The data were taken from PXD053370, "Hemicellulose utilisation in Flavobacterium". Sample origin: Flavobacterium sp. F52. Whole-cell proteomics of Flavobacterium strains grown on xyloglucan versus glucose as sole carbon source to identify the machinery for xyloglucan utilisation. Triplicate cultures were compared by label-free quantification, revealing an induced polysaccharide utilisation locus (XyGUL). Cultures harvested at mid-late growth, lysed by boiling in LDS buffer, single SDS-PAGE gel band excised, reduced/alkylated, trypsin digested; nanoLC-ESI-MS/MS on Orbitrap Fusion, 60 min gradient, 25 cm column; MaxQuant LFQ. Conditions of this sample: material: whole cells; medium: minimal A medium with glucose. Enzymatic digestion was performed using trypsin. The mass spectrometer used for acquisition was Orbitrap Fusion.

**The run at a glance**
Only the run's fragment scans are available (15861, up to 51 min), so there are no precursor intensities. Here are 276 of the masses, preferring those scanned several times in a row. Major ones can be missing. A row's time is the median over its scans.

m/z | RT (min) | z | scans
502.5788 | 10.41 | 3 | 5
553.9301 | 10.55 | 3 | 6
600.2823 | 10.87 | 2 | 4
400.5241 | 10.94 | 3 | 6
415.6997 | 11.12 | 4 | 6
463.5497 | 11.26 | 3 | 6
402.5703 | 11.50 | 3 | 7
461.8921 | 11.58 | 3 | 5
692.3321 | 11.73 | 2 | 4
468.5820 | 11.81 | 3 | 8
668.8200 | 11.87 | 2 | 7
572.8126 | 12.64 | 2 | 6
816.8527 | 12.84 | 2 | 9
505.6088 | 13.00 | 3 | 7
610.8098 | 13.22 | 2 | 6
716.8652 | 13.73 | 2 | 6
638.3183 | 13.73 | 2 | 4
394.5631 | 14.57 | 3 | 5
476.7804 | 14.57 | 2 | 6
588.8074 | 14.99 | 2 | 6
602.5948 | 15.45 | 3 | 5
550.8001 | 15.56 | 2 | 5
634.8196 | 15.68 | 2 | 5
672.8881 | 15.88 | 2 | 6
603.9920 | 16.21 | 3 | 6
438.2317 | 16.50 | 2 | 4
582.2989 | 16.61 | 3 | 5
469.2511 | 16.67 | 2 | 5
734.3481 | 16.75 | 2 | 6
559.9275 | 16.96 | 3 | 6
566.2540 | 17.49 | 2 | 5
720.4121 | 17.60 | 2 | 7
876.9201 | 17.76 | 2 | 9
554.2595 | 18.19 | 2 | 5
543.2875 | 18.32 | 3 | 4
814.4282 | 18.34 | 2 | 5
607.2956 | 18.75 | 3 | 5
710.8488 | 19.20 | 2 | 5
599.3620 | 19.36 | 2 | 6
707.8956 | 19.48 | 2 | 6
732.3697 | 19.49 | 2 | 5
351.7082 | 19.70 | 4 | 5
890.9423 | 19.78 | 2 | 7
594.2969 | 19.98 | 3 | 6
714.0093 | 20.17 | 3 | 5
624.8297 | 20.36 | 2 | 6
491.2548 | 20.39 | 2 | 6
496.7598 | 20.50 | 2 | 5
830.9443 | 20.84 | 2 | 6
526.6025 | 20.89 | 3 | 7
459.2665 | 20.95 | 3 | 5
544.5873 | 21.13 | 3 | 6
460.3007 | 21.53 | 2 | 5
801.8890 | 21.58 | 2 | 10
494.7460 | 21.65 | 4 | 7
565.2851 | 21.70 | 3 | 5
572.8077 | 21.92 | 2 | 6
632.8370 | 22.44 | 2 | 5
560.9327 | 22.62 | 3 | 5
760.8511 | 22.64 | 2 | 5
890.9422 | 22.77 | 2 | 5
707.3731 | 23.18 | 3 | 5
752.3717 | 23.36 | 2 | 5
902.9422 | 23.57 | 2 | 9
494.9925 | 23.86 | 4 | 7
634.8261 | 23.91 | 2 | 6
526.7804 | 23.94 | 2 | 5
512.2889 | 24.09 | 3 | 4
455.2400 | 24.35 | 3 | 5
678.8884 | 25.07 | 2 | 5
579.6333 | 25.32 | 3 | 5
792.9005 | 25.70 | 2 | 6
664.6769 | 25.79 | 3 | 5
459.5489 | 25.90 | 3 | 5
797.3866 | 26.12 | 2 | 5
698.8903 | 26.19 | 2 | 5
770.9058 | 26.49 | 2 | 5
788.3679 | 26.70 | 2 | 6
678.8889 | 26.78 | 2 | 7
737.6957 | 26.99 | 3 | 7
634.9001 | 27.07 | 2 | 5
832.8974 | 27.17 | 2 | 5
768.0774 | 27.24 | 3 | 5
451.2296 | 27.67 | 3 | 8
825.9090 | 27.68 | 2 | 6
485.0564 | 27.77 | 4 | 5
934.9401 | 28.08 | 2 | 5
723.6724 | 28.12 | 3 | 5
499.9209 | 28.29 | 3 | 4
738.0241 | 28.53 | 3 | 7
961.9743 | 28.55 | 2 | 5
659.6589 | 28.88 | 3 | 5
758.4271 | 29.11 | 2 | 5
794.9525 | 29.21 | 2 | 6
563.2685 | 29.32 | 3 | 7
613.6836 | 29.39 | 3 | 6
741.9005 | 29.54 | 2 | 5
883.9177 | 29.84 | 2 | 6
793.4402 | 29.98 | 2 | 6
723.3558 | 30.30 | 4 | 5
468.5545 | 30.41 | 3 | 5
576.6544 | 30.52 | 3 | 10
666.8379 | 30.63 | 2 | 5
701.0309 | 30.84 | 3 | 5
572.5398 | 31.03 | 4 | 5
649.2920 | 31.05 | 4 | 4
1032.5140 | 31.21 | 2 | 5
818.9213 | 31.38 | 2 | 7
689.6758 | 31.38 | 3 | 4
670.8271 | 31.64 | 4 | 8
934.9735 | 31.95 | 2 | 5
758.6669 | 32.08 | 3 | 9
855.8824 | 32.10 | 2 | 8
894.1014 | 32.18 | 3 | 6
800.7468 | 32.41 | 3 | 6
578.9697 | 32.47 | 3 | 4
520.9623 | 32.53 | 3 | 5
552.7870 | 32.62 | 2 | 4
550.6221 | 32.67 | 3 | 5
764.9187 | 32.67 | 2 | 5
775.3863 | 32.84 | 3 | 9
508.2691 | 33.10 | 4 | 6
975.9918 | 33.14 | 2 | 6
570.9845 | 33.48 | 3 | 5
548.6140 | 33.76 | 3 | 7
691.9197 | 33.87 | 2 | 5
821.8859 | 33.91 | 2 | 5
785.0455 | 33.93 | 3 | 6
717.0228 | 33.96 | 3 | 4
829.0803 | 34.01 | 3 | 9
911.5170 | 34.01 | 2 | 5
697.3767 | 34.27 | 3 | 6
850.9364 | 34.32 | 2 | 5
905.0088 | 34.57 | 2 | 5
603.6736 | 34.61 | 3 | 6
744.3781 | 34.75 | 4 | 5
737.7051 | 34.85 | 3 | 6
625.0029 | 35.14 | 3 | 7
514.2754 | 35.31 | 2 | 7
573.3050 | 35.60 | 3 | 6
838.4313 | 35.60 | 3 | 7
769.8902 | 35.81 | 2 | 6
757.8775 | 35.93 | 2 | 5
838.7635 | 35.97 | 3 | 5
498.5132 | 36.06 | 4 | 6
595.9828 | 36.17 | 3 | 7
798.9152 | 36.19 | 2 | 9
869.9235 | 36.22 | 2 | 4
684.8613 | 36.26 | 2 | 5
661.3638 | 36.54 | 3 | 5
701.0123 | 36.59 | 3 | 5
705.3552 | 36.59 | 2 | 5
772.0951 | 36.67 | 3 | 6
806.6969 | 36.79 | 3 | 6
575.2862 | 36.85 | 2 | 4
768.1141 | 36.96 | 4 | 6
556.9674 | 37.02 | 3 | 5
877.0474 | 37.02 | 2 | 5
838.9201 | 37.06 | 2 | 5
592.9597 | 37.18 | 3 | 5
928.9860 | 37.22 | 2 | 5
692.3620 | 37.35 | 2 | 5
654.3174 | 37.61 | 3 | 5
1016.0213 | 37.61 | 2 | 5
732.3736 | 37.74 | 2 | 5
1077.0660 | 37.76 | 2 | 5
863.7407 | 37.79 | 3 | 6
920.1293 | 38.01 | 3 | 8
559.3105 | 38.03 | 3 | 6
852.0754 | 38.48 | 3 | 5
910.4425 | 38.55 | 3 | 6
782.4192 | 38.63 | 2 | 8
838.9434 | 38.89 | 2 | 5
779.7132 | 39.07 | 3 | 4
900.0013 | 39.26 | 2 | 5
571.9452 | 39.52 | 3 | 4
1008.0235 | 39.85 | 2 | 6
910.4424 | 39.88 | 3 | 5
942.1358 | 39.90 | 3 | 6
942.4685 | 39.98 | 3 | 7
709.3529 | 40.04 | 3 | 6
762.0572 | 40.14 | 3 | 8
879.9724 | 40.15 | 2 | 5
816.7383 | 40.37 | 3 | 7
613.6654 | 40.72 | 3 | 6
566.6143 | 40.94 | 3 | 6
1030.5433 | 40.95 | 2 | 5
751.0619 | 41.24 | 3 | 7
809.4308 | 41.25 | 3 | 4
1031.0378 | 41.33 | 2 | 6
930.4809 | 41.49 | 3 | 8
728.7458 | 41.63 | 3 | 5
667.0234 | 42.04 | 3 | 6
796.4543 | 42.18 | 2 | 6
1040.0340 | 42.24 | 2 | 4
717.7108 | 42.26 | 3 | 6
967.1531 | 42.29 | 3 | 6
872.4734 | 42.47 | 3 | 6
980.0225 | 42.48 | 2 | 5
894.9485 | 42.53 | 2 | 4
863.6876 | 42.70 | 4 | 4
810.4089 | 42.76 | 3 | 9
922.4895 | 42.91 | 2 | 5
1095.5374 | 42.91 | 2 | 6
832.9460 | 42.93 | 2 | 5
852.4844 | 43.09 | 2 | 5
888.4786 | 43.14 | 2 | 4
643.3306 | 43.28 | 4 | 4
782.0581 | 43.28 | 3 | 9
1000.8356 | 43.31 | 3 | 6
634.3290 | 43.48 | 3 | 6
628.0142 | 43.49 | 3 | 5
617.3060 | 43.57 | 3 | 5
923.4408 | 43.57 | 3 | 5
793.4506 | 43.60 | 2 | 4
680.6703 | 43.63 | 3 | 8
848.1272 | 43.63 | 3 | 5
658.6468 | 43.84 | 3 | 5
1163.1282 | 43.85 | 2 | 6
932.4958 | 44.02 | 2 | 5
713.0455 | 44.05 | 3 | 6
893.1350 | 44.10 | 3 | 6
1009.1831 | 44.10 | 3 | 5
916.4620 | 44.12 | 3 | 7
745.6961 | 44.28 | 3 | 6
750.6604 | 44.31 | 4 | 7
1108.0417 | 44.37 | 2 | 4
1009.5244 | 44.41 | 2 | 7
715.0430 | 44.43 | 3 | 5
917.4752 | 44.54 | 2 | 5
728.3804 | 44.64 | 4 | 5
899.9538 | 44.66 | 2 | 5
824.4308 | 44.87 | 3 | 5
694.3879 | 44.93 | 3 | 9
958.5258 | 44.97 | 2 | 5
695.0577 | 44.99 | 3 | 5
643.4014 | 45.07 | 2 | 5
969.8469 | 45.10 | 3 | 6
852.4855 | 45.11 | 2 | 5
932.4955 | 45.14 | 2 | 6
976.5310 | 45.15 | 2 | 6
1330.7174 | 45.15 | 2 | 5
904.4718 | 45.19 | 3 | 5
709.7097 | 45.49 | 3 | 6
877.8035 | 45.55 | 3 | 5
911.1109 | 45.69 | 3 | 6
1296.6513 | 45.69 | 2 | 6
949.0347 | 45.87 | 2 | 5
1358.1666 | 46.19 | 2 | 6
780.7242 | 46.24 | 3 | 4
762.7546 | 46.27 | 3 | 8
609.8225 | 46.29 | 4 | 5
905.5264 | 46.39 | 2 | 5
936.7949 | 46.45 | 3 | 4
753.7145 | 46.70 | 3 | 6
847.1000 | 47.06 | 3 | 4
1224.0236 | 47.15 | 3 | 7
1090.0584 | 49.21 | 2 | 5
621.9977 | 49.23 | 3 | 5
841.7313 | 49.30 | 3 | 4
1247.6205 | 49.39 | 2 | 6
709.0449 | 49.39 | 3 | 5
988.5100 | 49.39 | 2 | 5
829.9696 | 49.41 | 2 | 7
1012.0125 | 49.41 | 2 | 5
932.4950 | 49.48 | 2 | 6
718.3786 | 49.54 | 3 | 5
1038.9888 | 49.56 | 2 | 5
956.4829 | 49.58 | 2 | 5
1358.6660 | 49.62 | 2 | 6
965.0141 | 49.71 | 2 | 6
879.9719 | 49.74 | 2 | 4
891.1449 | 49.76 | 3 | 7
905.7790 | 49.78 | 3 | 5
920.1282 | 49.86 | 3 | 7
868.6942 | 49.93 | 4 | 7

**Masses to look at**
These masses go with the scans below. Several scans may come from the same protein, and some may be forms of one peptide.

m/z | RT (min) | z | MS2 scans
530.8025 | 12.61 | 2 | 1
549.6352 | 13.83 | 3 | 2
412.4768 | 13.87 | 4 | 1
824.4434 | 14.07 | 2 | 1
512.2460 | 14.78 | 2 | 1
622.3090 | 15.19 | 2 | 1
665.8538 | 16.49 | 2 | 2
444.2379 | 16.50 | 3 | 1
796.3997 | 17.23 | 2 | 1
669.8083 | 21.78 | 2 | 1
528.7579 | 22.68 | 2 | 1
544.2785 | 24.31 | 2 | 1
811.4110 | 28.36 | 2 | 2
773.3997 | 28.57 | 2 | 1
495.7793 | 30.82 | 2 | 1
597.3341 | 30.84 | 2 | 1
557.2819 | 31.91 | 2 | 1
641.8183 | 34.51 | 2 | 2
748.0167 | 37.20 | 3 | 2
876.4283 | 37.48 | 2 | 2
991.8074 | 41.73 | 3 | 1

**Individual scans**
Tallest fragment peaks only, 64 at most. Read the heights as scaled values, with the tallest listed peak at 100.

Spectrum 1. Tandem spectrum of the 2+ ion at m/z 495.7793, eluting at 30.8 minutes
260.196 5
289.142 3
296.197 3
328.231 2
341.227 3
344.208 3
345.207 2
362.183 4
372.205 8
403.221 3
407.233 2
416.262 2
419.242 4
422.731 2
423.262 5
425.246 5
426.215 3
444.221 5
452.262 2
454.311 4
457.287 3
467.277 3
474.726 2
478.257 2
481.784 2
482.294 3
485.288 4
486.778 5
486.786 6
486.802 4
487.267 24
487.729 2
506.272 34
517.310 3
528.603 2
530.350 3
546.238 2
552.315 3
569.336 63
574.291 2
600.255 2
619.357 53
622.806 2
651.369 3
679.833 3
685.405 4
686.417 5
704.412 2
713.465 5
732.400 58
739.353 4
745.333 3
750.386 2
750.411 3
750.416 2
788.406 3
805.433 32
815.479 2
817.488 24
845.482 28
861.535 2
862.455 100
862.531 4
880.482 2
Candidate: KGWLSIMR (confidence 99%)
From: Gliding motility-associated C-terminal domain-containing protein (SAMN02927916_2528, A0ABY0LRL8, Flavobacterium anhuiense)
Fragment assignments:
862.455 → y7
619.357 → y5
506.272 → y4
805.433 → y6
487.267 → p-NH3++
372.205 → b3
444.221 → internal GWLS
486.778 → p-H2O++
485.288 → b4
419.242 → y3
685.405 → b6
403.221 → y6++
457.287 → a4
344.208 → a3
467.277 → b4-H2O
788.406 → y6-NH3
422.731 → y7-H2O++
Apparently also in the isolation window: RALLDYLK (2+, m/z 496.30): y2 260.196, b3 341.227, y3 423.262, b4 454.311, b5 569.336, y5 651.369, b6 732.400, b7 845.482

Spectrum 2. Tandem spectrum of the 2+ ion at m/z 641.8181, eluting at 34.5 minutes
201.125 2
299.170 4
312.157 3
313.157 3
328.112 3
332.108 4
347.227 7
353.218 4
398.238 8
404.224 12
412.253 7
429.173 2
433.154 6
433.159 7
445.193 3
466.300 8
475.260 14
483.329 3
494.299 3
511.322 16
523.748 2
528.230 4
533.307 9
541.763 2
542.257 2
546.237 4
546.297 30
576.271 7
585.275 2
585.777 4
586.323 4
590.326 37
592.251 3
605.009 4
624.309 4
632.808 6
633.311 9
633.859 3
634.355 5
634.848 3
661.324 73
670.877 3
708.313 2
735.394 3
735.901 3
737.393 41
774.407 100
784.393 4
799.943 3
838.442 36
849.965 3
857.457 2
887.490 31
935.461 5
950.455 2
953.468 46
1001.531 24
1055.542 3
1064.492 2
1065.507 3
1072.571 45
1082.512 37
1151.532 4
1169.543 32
Candidate: LSEDTFGWTVK (confidence 99%)
From: a variant or close relative of Branched-chain-amino-acid aminotransferase (NU08_0353, A0A444W5E2, Flavobacterium anhuiense)
Fragment assignments:
953.468 → y8
737.393 → y6
590.326 → y5
1082.512 → y9
838.442 → y7
1169.543 → y10
633.311 → p-NH3++
533.307 → y4
576.271 → y10-H2O++
347.227 → y3
632.808 → p-H2O++
433.154 → internal SEDT
935.461 → y8-H2O
546.237 → b5
1151.532 → y10-H2O
332.108 → internal SED
528.230 → b5-H2O
445.193 → b4
312.157 → b3-H2O
1064.492 → y9-H2O
201.125 → b2
541.763 → y9++
585.275 → y10++

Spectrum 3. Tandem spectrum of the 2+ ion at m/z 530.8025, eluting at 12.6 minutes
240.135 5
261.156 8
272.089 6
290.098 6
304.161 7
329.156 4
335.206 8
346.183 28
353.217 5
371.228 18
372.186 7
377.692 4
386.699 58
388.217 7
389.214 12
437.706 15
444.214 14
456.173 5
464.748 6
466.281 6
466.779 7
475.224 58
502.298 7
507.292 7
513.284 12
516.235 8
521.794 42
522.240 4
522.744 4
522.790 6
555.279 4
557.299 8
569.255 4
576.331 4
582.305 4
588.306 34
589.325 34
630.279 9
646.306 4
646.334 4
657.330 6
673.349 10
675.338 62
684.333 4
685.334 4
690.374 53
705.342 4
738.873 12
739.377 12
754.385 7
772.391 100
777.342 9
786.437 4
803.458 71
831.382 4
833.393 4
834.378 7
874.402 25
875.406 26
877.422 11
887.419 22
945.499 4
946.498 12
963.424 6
Candidate: EKLTSLQNK (confidence 99%)
From: Branched-chain-amino-acid aminotransferase (NU08_0353, A0A444W5E2, Flavobacterium anhuiense)
Fragment assignments:
803.458 → y7
690.374 → y6
521.794 → p-H2O++
589.325 → y5
371.228 → b3
389.214 → y3
673.349 → y6-NH3
261.156 → y2
466.779 → y8++ isotope
502.298 → y4
372.186 → y3-NH3
466.281 → y8++
240.135 → b2-H2O
353.217 → b3-H2O
786.437 → y7-NH3

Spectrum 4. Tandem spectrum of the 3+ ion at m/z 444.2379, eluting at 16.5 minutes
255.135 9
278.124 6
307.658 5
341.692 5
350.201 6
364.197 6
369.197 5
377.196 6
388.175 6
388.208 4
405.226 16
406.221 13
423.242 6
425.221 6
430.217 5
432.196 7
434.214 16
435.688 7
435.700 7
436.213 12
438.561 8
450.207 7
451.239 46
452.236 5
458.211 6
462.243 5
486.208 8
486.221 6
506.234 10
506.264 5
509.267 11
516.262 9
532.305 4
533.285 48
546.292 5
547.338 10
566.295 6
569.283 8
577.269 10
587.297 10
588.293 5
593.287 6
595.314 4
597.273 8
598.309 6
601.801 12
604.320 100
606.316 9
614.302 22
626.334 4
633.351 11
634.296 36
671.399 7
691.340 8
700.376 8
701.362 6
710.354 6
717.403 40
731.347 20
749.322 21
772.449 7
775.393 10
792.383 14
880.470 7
Candidate: KANHYLAQMVR (confidence 99%)
From: Peptidase (BB050_01511, A0AAC9GHT7, Flavobacterium anhuiense)
Fragment assignments:
604.320 → y5
533.285 → y4
451.239 → b4
717.403 → y6
614.302 → b5
405.226 → y3
434.214 → b4-NH3
601.801 → y10++
509.267 → y8++
587.297 → y5-NH3
516.262 → y4-NH3
597.273 → b5-NH3
486.208 → internal ANHY
438.561 → p-NH3+++
700.376 → y6-NH3
880.470 → y7
593.287 → y10-NH3++
364.197 → b6++
710.354 → b6-NH3
566.295 → y9++
423.242 → a4
307.658 → b5++

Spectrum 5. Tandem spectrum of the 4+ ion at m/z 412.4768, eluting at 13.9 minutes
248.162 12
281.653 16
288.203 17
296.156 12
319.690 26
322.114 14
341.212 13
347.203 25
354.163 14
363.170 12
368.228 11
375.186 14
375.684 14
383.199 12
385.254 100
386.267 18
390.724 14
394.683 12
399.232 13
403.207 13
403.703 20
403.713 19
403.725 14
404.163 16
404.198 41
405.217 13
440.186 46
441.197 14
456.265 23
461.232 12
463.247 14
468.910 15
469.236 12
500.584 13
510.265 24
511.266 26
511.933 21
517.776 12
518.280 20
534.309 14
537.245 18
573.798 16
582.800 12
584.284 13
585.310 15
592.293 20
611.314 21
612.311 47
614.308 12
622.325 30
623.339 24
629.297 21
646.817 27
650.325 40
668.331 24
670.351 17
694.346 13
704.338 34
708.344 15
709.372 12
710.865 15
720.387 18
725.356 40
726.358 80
Candidate: LLKEELSNKESQTK (confidence 90%)
From: ATP synthase subunit b (atpF, A0A444W1Z7, Flavobacterium anhuiense)
Fragment assignments:
646.817 → y11++
511.933 → y13+++
592.293 → y5
720.387 → y6
710.865 → y12++
463.247 → y4
248.162 → y2
461.232 → y8++
517.776 → y9++

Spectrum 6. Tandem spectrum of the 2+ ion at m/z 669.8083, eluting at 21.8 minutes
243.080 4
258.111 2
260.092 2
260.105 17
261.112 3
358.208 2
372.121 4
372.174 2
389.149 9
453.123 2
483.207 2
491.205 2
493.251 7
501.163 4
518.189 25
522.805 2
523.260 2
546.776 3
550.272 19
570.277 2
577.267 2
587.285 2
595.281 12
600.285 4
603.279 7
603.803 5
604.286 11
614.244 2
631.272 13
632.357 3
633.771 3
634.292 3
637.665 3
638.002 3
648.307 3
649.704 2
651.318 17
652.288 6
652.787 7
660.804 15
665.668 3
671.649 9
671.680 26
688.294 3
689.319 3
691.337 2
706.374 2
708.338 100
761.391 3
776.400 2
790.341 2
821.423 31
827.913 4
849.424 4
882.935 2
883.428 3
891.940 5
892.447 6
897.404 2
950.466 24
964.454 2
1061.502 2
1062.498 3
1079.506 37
Candidate: MQEEIGTGGGGFR (confidence 99%)
From: Peptidase (BB050_01511, A0AAC9GHT7, Flavobacterium anhuiense)
Fragment assignments:
708.338 → y8
1079.506 → y11
821.423 → y9
518.189 → b4
950.466 → y10
550.272 → y6
260.105 → b2
651.318 → y7
660.804 → p-H2O++
631.272 → b5
595.281 → y12-H2O++
604.286 → y12++
389.149 → b3
493.251 → y5
603.279 → a5
243.080 → b2-NH3
501.163 → b4-NH3
372.121 → b3-NH3
688.294 → b6
1062.498 → y11-H2O isotope
634.292 → y7-NH3
372.174 → internal EEI
1061.502 → y11-H2O
614.244 → b5-NH3

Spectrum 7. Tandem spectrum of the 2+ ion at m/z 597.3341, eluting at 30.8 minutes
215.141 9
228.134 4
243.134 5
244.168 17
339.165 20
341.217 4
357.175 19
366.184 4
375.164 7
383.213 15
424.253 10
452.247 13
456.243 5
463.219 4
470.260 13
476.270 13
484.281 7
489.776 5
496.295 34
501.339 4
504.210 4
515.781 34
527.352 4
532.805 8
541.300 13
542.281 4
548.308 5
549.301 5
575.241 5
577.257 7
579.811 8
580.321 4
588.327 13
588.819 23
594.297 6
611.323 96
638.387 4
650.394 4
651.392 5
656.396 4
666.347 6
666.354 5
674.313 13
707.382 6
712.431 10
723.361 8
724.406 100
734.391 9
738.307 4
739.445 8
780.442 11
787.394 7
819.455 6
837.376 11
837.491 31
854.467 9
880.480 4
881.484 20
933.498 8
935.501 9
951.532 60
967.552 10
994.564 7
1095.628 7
Candidate: EINLIDLHAR (confidence 99%)
From: Por secretion system C-terminal sorting domain-containing protein (SAMN02927916_3875, A0ABY0M0V5, Flavobacterium anhuiense)
Fragment assignments:
724.406 → y6
611.323 → y5
951.532 → y8
496.295 → y4
837.491 → y7
588.819 → p-NH3++
339.165 → b3-H2O
357.175 → b3
383.213 → y3
588.327 → p-H2O++
452.247 → b4-H2O
476.270 → y8++
470.260 → b4
215.141 → a2
707.382 → y6-NH3
594.297 → y5-NH3
243.134 → b2
456.243 → internal NLID
341.217 → internal INL
366.184 → y3-NH3
228.134 → internal IN
Apparently also in the isolation window: YPNYEAVIPK (2+, m/z 597.31): b3 375.164, y5 527.352, y6 656.396, b6 738.307, y7 819.455, b7 837.376, y8 933.498

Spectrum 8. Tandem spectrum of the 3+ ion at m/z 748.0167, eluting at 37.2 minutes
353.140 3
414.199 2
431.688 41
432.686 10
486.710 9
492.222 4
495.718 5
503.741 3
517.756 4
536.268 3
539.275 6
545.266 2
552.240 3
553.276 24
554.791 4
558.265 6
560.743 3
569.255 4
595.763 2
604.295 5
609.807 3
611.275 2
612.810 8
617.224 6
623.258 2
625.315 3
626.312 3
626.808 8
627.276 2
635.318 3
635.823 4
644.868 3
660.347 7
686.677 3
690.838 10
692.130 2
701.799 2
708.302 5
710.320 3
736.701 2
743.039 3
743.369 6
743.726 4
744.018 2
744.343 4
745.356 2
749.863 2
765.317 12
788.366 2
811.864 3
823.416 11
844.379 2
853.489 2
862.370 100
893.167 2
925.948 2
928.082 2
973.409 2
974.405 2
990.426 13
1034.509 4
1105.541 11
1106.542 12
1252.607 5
Candidate: VFYHLYPNAFQPGSEMDAR (confidence 99%)
From: Peptidase M1 membrane alanine aminopeptidase domain-containing protein (BB050_01412, A0AAC9D152, Flavobacterium anhuiense)
Fragment assignments:
862.370 → y8
431.688 → y8++
553.276 → b9++
990.426 → y9
1106.542 → b9 isotope
765.317 → y7
1105.541 → b9
823.416 → b6
690.838 → b11++
486.710 → y9-H2O++
626.808 → b10++
660.347 → b5
617.224 → internal PGSEMD
558.265 → internal PNAFQ
495.718 → y9++
708.302 → y6
1252.607 → b10
1034.509 → b8
492.222 → y4
569.255 → y10++
517.756 → b8++
710.320 → y13++
560.743 → y10-NH3++
595.763 → y11-H2O++
701.799 → y13-NH3++
974.405 → y9-NH3 isotope
973.409 → y9-NH3

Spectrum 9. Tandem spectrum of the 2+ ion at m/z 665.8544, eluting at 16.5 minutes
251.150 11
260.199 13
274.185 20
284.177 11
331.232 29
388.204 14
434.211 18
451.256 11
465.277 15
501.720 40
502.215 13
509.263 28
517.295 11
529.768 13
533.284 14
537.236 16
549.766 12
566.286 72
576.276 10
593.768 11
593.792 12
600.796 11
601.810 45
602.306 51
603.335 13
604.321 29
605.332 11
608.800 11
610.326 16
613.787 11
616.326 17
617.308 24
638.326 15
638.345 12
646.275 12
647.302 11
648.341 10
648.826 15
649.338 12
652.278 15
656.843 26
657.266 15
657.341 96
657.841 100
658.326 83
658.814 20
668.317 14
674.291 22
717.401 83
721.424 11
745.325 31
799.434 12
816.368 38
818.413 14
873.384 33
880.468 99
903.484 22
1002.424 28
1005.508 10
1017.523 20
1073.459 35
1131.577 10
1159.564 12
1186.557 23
Same neutral mass as scan 4, at another charge and at about the same time. Shared peaks include scan 4's y4, y5, y6, y7, y8++, y9++ and y10++.
Candidate: KANHYLAQMVR (confidence 99%)
From: Peptidase (BB050_01511, A0AAC9GHT7, Flavobacterium anhuiense)
Fragment assignments:
657.841 → p-NH3++ isotope
880.468 → y7
657.341 → p-NH3++
717.401 → y6
566.286 → y9++
602.306 → y10++ isotope
601.810 → y10++
604.321 → y5
509.263 → y8++
656.843 → p-H2O++
1017.523 → y8
274.185 → y2
434.211 → b4-NH3
388.204 → y3-NH3
533.284 → y4
1131.577 → y9
Apparently also in the isolation window: RDEC(cam)IAAGEAIK (2+, m/z 666.83): y3 331.232, y5 517.295, b5 674.291, b6 745.325, b7 816.368, b8 873.384, b9 1002.424, b10 1073.459

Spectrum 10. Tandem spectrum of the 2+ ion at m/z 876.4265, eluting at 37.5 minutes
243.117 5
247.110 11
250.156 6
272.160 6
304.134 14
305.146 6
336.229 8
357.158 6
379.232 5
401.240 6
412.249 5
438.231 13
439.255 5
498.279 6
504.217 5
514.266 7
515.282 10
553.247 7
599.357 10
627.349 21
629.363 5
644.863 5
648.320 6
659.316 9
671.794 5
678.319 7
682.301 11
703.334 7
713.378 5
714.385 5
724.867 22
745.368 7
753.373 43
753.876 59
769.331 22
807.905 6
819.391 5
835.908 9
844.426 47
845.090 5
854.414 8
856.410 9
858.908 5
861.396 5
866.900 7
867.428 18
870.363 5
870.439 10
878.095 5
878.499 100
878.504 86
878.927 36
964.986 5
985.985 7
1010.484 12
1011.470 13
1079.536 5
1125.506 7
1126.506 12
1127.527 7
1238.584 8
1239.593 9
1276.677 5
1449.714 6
Candidate: M(ox)VGPIIDQLSDEYAGK (confidence 99%)
Fragment assignments:
753.876 → y14++ isotope
844.426 → p-CH4SO++
753.373 → y14++
769.331 → y7
724.867 → y13++
627.349 → b6
867.428 → p-H2O++
304.134 → b3
438.231 → y4
1010.484 → y9
682.301 → y6
247.110 → b2
599.357 → a6
870.439 → b8
1239.593 → y11 isotope
1238.584 → y11
514.266 → b5
1125.506 → y10
439.255 → internal PIID

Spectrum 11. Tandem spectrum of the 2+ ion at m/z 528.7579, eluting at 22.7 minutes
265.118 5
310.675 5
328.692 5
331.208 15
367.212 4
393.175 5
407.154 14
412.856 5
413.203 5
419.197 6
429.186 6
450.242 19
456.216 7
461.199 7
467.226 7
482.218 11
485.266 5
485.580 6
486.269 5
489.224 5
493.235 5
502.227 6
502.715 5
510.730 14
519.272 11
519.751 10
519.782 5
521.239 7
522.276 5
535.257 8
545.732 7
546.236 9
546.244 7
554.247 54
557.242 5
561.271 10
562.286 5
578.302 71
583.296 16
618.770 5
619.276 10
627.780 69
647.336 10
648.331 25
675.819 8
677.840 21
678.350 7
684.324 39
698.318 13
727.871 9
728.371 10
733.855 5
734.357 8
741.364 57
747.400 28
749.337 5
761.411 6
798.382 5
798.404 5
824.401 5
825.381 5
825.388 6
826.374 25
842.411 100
Candidate: DVTYQFQR (confidence 99%)
From: Uncharacterized protein (NU08_4367, A0A444VSZ2, Flavobacterium anhuiense)
Fragment assignments:
842.411 → y6
578.302 → y4
741.364 → y5
450.242 → y3
561.271 → y4-NH3
519.751 → p-H2O++
461.199 → b4-H2O
825.388 → y6-NH3
393.175 → internal TYQ
824.401 → y6-H2O
413.203 → y6-NH3++

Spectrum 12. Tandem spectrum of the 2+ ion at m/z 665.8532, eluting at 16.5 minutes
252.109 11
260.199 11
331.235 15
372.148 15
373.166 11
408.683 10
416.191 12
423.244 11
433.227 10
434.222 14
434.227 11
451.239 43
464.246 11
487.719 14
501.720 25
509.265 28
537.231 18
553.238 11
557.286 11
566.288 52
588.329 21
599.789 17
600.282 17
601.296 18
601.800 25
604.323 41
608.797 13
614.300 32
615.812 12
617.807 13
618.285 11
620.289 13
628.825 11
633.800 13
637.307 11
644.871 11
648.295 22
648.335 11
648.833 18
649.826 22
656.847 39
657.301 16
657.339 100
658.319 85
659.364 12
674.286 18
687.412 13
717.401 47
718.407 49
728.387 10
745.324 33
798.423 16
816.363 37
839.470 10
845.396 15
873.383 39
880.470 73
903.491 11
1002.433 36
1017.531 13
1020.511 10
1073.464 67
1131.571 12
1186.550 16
Same neutral mass as scan 4, in a different charge state and at about the same time. Shared peaks include scan 4's b4, b5, y5, y6, y7, y8++, y9++ and y10++.
Candidate: KANHYLAQMVR (confidence 99%)
From: Peptidase (BB050_01511, A0AAC9GHT7, Flavobacterium anhuiense)
Fragment assignments:
657.339 → p-NH3++
880.470 → y7
566.288 → y9++
717.401 → y6
451.239 → b4
604.323 → y5
656.847 → p-H2O++
614.300 → b5
509.265 → y8++
601.800 → y10++
798.423 → b7
1017.531 → y8
1131.571 → y9
423.244 → a4
433.227 → b4-H2O
Apparently also in the isolation window: RDEC(cam)IAAGEAIK (2+, m/z 666.83): y3 331.235, y6 588.329, b5 674.286, b6 745.324, b7 816.363, b8 873.383, b9 1002.433, b10 1073.464, b11 1186.550

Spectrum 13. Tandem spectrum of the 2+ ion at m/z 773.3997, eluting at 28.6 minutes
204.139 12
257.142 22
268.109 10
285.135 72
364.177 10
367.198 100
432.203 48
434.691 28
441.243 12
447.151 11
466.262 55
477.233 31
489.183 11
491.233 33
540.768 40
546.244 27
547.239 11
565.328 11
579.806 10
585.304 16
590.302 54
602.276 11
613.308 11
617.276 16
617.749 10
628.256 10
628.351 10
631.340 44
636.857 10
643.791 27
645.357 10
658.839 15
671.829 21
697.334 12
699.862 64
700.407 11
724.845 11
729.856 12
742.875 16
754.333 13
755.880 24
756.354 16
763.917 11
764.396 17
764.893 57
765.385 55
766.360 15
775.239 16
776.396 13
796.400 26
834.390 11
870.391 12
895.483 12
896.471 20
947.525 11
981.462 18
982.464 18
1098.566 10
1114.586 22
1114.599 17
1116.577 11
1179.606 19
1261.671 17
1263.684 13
Candidate: FHFNAHNLVVYGK (confidence 99%)
From: Peptidase (BB050_01511, A0AAC9GHT7, Flavobacterium anhuiense)
Fragment assignments:
367.198 → y3
285.135 → b2
699.862 → y12++
764.893 → p-NH3++
466.262 → y4
590.302 → b10++
432.203 → b3
631.340 → y11++
540.768 → b9++
491.233 → b8++
434.691 → b7++
546.244 → b4
257.142 → a2
671.829 → b11++
1179.606 → b10
981.462 → b8
982.464 → b8 isotope
1261.671 → y11
1114.599 → y10
764.396 → p-H2O++
617.276 → b5
754.333 → b6
565.328 → y5

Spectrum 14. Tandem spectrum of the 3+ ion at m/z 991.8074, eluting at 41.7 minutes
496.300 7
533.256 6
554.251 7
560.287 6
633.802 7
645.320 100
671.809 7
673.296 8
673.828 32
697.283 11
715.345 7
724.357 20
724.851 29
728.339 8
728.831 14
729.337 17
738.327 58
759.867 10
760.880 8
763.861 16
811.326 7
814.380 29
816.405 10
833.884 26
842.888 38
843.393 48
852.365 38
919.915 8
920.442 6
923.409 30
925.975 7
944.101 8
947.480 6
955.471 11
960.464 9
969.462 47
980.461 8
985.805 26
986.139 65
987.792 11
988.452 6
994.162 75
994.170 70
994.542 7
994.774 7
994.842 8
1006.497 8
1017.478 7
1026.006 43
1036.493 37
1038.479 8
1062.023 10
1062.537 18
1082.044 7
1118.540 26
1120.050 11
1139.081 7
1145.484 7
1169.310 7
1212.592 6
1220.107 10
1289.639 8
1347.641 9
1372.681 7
Candidate: GN(deam)GASM(ox)YIRPFMIATGPGVIANPSDEYK (confidence 85%)
From: Branched-chain-amino-acid aminotransferase (NU08_0353, A0A444W5E2, Flavobacterium anhuiense)
Fragment assignments:
645.320 → y12++
986.139 → p-NH3+++
738.327 → y6
843.393 → b16++ isotope
969.462 → b19++
1026.006 → b20++
852.365 → y7
842.888 → b16++
1036.493 → y9
673.828 → y13++
923.409 → y8
814.380 → b15++
985.805 → p-H2O+++
1118.540 → b22++
833.884 → b16-H2O++
724.357 → y14++
763.861 → b14++
955.471 → y18++
816.405 → y16++
1220.107 → y22++
759.867 → y15++
960.464 → b19-H2O++
728.339 → b13++
919.915 → b18++
1289.639 → y12
554.251 → y4
715.345 → y14-H2O++
1017.478 → b20-NH3++
671.809 → b12++
811.326 → b8
1082.044 → y20++
1372.681 → y25++
560.287 → internal PFMIA

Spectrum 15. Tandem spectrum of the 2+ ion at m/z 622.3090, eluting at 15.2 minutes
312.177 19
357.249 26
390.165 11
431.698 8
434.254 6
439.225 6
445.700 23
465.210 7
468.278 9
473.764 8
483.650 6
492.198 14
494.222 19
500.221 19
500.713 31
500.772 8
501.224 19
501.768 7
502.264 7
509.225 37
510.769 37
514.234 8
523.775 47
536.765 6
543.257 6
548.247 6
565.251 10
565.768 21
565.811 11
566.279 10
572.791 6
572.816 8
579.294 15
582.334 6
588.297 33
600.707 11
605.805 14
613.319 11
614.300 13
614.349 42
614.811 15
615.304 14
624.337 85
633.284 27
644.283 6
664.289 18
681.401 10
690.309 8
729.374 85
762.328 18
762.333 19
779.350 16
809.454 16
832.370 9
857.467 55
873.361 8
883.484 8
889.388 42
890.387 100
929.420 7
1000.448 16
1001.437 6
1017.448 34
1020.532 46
Candidate: IIQGGNFSDHR (confidence 99%)
Fragment assignments:
889.388 → y8
509.225 → y9++
1017.448 → y9
500.713 → y9-NH3++
565.768 → y10++
500.221 → y9-H2O++
312.177 → y2
832.370 → y7
514.234 → y4
644.283 → y5-NH3

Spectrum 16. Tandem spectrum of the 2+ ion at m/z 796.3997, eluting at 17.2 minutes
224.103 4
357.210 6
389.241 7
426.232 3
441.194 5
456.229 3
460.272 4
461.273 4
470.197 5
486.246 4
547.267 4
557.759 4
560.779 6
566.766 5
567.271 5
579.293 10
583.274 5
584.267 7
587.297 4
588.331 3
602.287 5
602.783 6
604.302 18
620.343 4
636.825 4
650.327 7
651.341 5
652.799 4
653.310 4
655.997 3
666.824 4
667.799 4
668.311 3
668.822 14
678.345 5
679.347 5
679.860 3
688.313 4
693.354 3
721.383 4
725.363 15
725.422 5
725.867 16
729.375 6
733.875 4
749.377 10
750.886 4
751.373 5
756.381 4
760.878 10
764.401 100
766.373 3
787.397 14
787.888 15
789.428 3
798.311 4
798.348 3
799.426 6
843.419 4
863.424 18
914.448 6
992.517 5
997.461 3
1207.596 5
Candidate: AAIESEKNAAM(ox)AELK (confidence 99%)
From: ATP synthase subunit b (atpF, A0A444W1Z7, Flavobacterium anhuiense)
Fragment assignments:
764.401 → p-CH4SO++
604.302 → y11++
863.424 → y8
725.867 → y13++ isotope
787.888 → p-NH3++
725.363 → y13++
787.397 → p-H2O++
668.822 → y12++
749.377 → y7
760.878 → y14++
389.241 → y3
560.779 → y10++
914.448 → b9
729.375 → b7
799.426 → y8-CH4SO
583.274 → b6-H2O
567.271 → b11++ isotope
602.287 → b12++
566.766 → b11++
678.345 → y6
1207.596 → y11
843.419 → b8
636.825 → y12-CH4SO++
460.272 → y4
557.759 → b11-H2O++

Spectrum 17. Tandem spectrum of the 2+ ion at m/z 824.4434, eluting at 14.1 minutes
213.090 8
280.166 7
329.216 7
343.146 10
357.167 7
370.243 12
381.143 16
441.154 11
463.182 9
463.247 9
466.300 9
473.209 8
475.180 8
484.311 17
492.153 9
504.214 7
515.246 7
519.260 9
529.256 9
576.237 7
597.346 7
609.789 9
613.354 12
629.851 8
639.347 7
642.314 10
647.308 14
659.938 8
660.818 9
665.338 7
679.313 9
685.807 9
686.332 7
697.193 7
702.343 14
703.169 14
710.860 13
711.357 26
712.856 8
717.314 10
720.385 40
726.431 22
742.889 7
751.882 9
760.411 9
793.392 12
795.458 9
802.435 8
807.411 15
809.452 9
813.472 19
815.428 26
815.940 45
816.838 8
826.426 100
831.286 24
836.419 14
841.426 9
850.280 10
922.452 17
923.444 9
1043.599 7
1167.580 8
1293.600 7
Relative to scan 5, this peptide measures about 0.99 Da heavier. Recurring here: that scan's y4 and y6. Moved by the same mass, divided by the ion's charge: that scan's y11++ to 647.308, y12++ to 711.357.
Candidate: LLKEELSN(deam)KESQTK (confidence 98%)
From: ATP synthase subunit b (atpF, A0A444W1Z7, Flavobacterium anhuiense)
Fragment assignments:
815.940 → p-NH3++
720.385 → y6
711.357 → y12++
815.428 → p-H2O++
726.431 → b6
813.472 → b7
484.311 → b4
922.452 → y8
702.343 → y12-H2O++
647.308 → y11++
613.354 → b5
463.247 → y4
466.300 → b4-H2O
795.458 → b7-H2O
1293.600 → y11
742.889 → b13-NH3++

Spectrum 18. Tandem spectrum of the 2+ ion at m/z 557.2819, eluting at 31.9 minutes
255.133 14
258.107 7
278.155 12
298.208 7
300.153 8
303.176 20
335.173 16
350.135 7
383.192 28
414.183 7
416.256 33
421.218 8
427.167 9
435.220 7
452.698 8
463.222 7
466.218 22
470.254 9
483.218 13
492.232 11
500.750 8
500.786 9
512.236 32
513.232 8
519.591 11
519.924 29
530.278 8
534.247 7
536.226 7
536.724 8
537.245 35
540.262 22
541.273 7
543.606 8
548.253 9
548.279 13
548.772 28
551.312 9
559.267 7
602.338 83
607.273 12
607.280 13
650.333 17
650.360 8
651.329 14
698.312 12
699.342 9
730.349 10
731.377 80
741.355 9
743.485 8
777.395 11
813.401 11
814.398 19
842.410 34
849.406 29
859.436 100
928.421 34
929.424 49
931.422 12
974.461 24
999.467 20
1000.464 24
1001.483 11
Candidate: (+26)-IDQEWIQR (confidence 90%)
From: Branched-chain-amino-acid aminotransferase (NU08_0353, A0A444W5E2, Flavobacterium anhuiense)
Fragment assignments:
859.436 → y6
602.338 → y4
731.377 → y5
842.410 → y6-NH3
416.256 → y3
512.236 → b4
383.192 → b3
548.772 → p-NH3++
974.461 → y7
303.176 → y2
255.133 → b2
548.279 → p-H2O++
698.312 → b5
421.218 → y6-H2O++
258.107 → internal QE

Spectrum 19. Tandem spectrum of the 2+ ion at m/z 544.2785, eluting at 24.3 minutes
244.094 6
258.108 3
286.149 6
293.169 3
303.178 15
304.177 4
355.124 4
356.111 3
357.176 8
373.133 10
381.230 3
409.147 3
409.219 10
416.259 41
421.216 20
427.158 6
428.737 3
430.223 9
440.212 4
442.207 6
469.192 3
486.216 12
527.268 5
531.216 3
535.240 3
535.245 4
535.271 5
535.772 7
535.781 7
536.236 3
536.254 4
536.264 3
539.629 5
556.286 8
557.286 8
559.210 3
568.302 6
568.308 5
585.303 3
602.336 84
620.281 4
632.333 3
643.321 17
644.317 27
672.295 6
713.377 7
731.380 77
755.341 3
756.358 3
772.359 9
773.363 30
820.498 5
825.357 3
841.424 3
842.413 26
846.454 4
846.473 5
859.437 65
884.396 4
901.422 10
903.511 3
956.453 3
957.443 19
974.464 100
Against scan 18, the neutral mass is about 26.01 Da lighter. Recurring here: scan 18's y2, y3, y4, y5, y6 and y7. Moved by the same mass: scan 18's b3 to 357.176, b5 to 672.295.
Candidate: IDQEWIQR (confidence 99%)
From: Branched-chain-amino-acid aminotransferase (NU08_0353, A0A444W5E2, Flavobacterium anhuiense)
Fragment assignments:
974.464 → y7
602.336 → y4
731.380 → y5
859.437 → y6
416.259 → y3
842.413 → y6-NH3
421.216 → y6-H2O++
957.443 → y7-NH3
303.178 → y2
486.216 → b4
373.133 → internal DQE
430.223 → y6++
357.176 → b3
672.295 → b5
286.149 → y2-NH3
244.094 → internal DQ
535.271 → p-H2O++
355.124 → internal DQE-H2O
469.192 → b4-NH3
258.108 → internal QE
559.210 → internal DQEW
841.424 → y6-H2O
956.453 → y7-H2O
Apparently also in the isolation window: GGAQESFFSR (2+, m/z 543.25): y3 409.219, y4 556.286, y5 643.321, y6 772.359

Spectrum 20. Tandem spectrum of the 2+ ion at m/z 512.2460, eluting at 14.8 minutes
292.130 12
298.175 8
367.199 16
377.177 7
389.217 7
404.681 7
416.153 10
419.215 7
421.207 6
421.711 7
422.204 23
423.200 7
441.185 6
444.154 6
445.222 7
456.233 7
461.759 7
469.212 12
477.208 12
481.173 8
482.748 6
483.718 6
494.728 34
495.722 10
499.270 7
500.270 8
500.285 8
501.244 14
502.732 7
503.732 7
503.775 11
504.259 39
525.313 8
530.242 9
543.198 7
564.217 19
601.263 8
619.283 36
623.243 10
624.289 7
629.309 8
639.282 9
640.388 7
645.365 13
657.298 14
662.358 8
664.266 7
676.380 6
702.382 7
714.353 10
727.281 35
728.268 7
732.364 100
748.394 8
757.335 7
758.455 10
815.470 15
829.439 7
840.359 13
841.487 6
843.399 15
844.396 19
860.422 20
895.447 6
Candidate: YQIDHYGK (confidence 99%)
Fragment assignments:
732.364 → y6
504.259 → y4
619.283 → y5
422.204 → y7-NH3++
860.422 → y7
367.199 → y3
843.399 → y7-NH3
657.298 → b5
292.130 → b2
714.353 → y6-H2O
416.153 → internal DHY
639.282 → b5-H2O
601.263 → y5-H2O
421.711 → y7-H2O++
503.732 → p-NH3++

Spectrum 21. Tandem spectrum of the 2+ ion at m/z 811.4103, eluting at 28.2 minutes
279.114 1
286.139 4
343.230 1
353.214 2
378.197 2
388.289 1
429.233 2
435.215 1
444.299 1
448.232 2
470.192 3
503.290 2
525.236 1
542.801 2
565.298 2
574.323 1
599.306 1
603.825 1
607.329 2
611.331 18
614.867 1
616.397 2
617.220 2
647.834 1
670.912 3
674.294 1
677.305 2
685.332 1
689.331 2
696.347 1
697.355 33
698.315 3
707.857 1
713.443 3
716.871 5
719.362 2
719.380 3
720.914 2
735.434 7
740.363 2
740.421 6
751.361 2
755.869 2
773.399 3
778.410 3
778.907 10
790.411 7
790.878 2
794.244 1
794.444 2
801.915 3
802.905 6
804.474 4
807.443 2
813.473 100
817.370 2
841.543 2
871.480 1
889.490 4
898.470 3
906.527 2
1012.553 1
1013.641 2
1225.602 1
Candidate: no reliable match

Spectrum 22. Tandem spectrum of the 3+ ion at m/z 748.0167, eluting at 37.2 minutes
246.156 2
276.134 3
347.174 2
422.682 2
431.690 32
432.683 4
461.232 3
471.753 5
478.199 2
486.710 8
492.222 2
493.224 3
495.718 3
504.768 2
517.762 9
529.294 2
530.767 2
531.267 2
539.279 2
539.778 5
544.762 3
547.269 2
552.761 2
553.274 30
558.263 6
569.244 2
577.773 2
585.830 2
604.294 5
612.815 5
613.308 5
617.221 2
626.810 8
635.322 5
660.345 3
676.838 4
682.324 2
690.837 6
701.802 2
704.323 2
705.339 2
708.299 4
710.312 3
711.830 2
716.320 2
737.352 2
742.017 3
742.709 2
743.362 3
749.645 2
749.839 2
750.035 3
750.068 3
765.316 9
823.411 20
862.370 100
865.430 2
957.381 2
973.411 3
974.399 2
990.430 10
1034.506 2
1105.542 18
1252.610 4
The same precursor as scan 8 and at about the same time. Recurring here: that scan's y4, y6, y7, y8, y8++, y9, y9++ and y13++.
Candidate: VFYHLYPNAFQPGSEMDAR (confidence 99%)
From: Peptidase M1 membrane alanine aminopeptidase domain-containing protein (BB050_01412, A0AAC9D152, Flavobacterium anhuiense)
Fragment assignments:
862.370 → y8
431.690 → y8++
553.274 → b9++
823.411 → b6
1105.542 → b9
990.430 → y9
765.316 → y7
517.762 → b8++
486.710 → y9-H2O++
626.810 → b10++
690.837 → b11++
558.263 → internal PNAFQ
708.299 → y6
1252.610 → b10
742.017 → p-H2O+++
495.718 → y9++
710.312 → y13++
544.762 → b9-NH3++
973.411 → y9-NH3
660.345 → b5
276.134 → internal FQ
682.324 → b11-NH3++
1034.506 → b8
246.156 → y2
492.222 → y4
701.802 → y13-NH3++
422.682 → y8-H2O++
617.221 → internal PGSEMD
547.269 → b4

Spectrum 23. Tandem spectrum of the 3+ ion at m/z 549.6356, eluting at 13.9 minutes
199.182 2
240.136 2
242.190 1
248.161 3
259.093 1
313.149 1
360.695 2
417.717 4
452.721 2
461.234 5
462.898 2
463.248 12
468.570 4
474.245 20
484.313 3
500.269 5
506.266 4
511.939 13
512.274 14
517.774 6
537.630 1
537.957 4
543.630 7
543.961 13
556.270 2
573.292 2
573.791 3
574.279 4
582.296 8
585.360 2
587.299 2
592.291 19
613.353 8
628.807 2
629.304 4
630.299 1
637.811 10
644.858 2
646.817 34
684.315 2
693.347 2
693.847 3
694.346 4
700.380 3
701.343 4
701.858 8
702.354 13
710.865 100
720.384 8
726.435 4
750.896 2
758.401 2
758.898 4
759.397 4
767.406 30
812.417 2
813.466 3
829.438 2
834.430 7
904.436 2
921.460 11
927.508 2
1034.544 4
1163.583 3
Same neutral mass as scan 5, in a different charge state and at about the same time. Shared peaks include scan 5's y4, y5, y6, y8++, y9++, y11++, y12++ and y13+++.
Candidate: LLKEELSNKESQTK (confidence 99%)
From: ATP synthase subunit b (atpF, A0A444W1Z7, Flavobacterium anhuiense)
Fragment assignments:
710.865 → y12++
646.817 → y11++
767.406 → y13++
474.245 → y12+++
592.291 → y5
512.274 → y13+++ isotope
702.354 → y12-NH3++
543.961 → p-NH3+++
511.939 → y13+++
463.248 → y4
921.460 → y8
637.811 → y11-H2O++
720.384 → y6
613.353 → b5
701.858 → y12-H2O++
582.296 → y10++
834.430 → y7
543.630 → p-H2O+++
517.774 → y9++
500.269 → internal LKEE
461.234 → y8++
1034.544 → y9
574.279 → y5-H2O
726.435 → b6
759.397 → y13-NH3++ isotope
758.898 → y13-NH3++
417.717 → y7++
813.466 → b7
700.380 → b12++
1163.583 → y10
248.161 → y2
573.791 → y10-H2O++ isotope
484.313 → b4
585.360 → a5
573.292 → y10-H2O++
758.401 → y13-H2O++
360.695 → y6++
750.896 → b13++
199.182 → a2
927.508 → b8
452.721 → y8-NH3++
904.436 → y8-NH3
259.093 → internal EE

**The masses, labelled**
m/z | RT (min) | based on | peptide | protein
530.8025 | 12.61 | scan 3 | EKLTSLQNK | Branched-chain-amino-acid aminotransferase (A0A444W5E2)
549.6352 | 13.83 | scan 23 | LLKEELSNKESQTK | atpF
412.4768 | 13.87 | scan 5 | LLKEELSNKESQTK | atpF
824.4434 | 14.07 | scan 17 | LLKEELSN(deam)KESQTK | atpF
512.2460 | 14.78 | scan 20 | YQIDHYGK | -
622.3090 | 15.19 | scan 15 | IIQGGNFSDHR | -
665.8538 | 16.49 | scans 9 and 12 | KANHYLAQMVR | Peptidase (A0AAC9GHT7)
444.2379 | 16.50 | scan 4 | KANHYLAQMVR | Peptidase (A0AAC9GHT7)
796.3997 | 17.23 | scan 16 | AAIESEKNAAM(ox)AELK | atpF
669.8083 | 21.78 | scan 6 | MQEEIGTGGGGFR | Peptidase (A0AAC9GHT7)
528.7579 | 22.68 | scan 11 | DVTYQFQR | Uncharacterized protein (A0A444VSZ2)
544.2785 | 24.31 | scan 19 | IDQEWIQR | Branched-chain-amino-acid aminotransferase (A0A444W5E2)
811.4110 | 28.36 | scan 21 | unknown | -
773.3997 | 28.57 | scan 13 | FHFNAHNLVVYGK | Peptidase (A0AAC9GHT7)
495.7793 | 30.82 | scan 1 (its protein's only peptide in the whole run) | KGWLSIMR | Gliding motility-associated C-terminal domain-containing protein (A0ABY0LRL8) (rests on one peptide)
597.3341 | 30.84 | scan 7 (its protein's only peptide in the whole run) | EINLIDLHAR | Por secretion system C-terminal sorting domain-containing protein (A0ABY0M0V5) (rests on one peptide)
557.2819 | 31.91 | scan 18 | (+26)-IDQEWIQR | Branched-chain-amino-acid aminotransferase (A0A444W5E2)
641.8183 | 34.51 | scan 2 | LSEDTFGWTVK | a variant or close relative of Branched-chain-amino-acid aminotransferase (A0A444W5E2)
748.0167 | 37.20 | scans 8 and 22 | VFYHLYPNAFQPGSEMDAR | Peptidase M1 membrane alanine aminopeptidase domain-containing protein (A0AAC9D152)
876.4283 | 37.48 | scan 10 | M(ox)VGPIIDQLSDEYAGK | -
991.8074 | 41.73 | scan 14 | GN(deam)GASM(ox)YIRPFMIATGPGVIANPSDEYK | Branched-chain-amino-acid aminotransferase (A0A444W5E2)

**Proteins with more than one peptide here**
- Scans 2, 3, 14, 18 and 19: 4 peptides of Branched-chain-amino-acid aminotransferase (NU08_0353, A0A444W5E2, Flavobacterium anhuiense) or of its close relatives.
- Scans 4, 6, 9, 12 and 13: 3 peptides of Peptidase (BB050_01511, A0AAC9GHT7, Flavobacterium anhuiense). These scans cover residues 121-133 and 229-252 of its 332 residues.
- Scans 5, 16, 17 and 23: 2 peptides of ATP synthase subunit b (atpF, A0A444W1Z7, Flavobacterium anhuiense). These scans cover residues 113-127 and 141-154 of its 166 residues.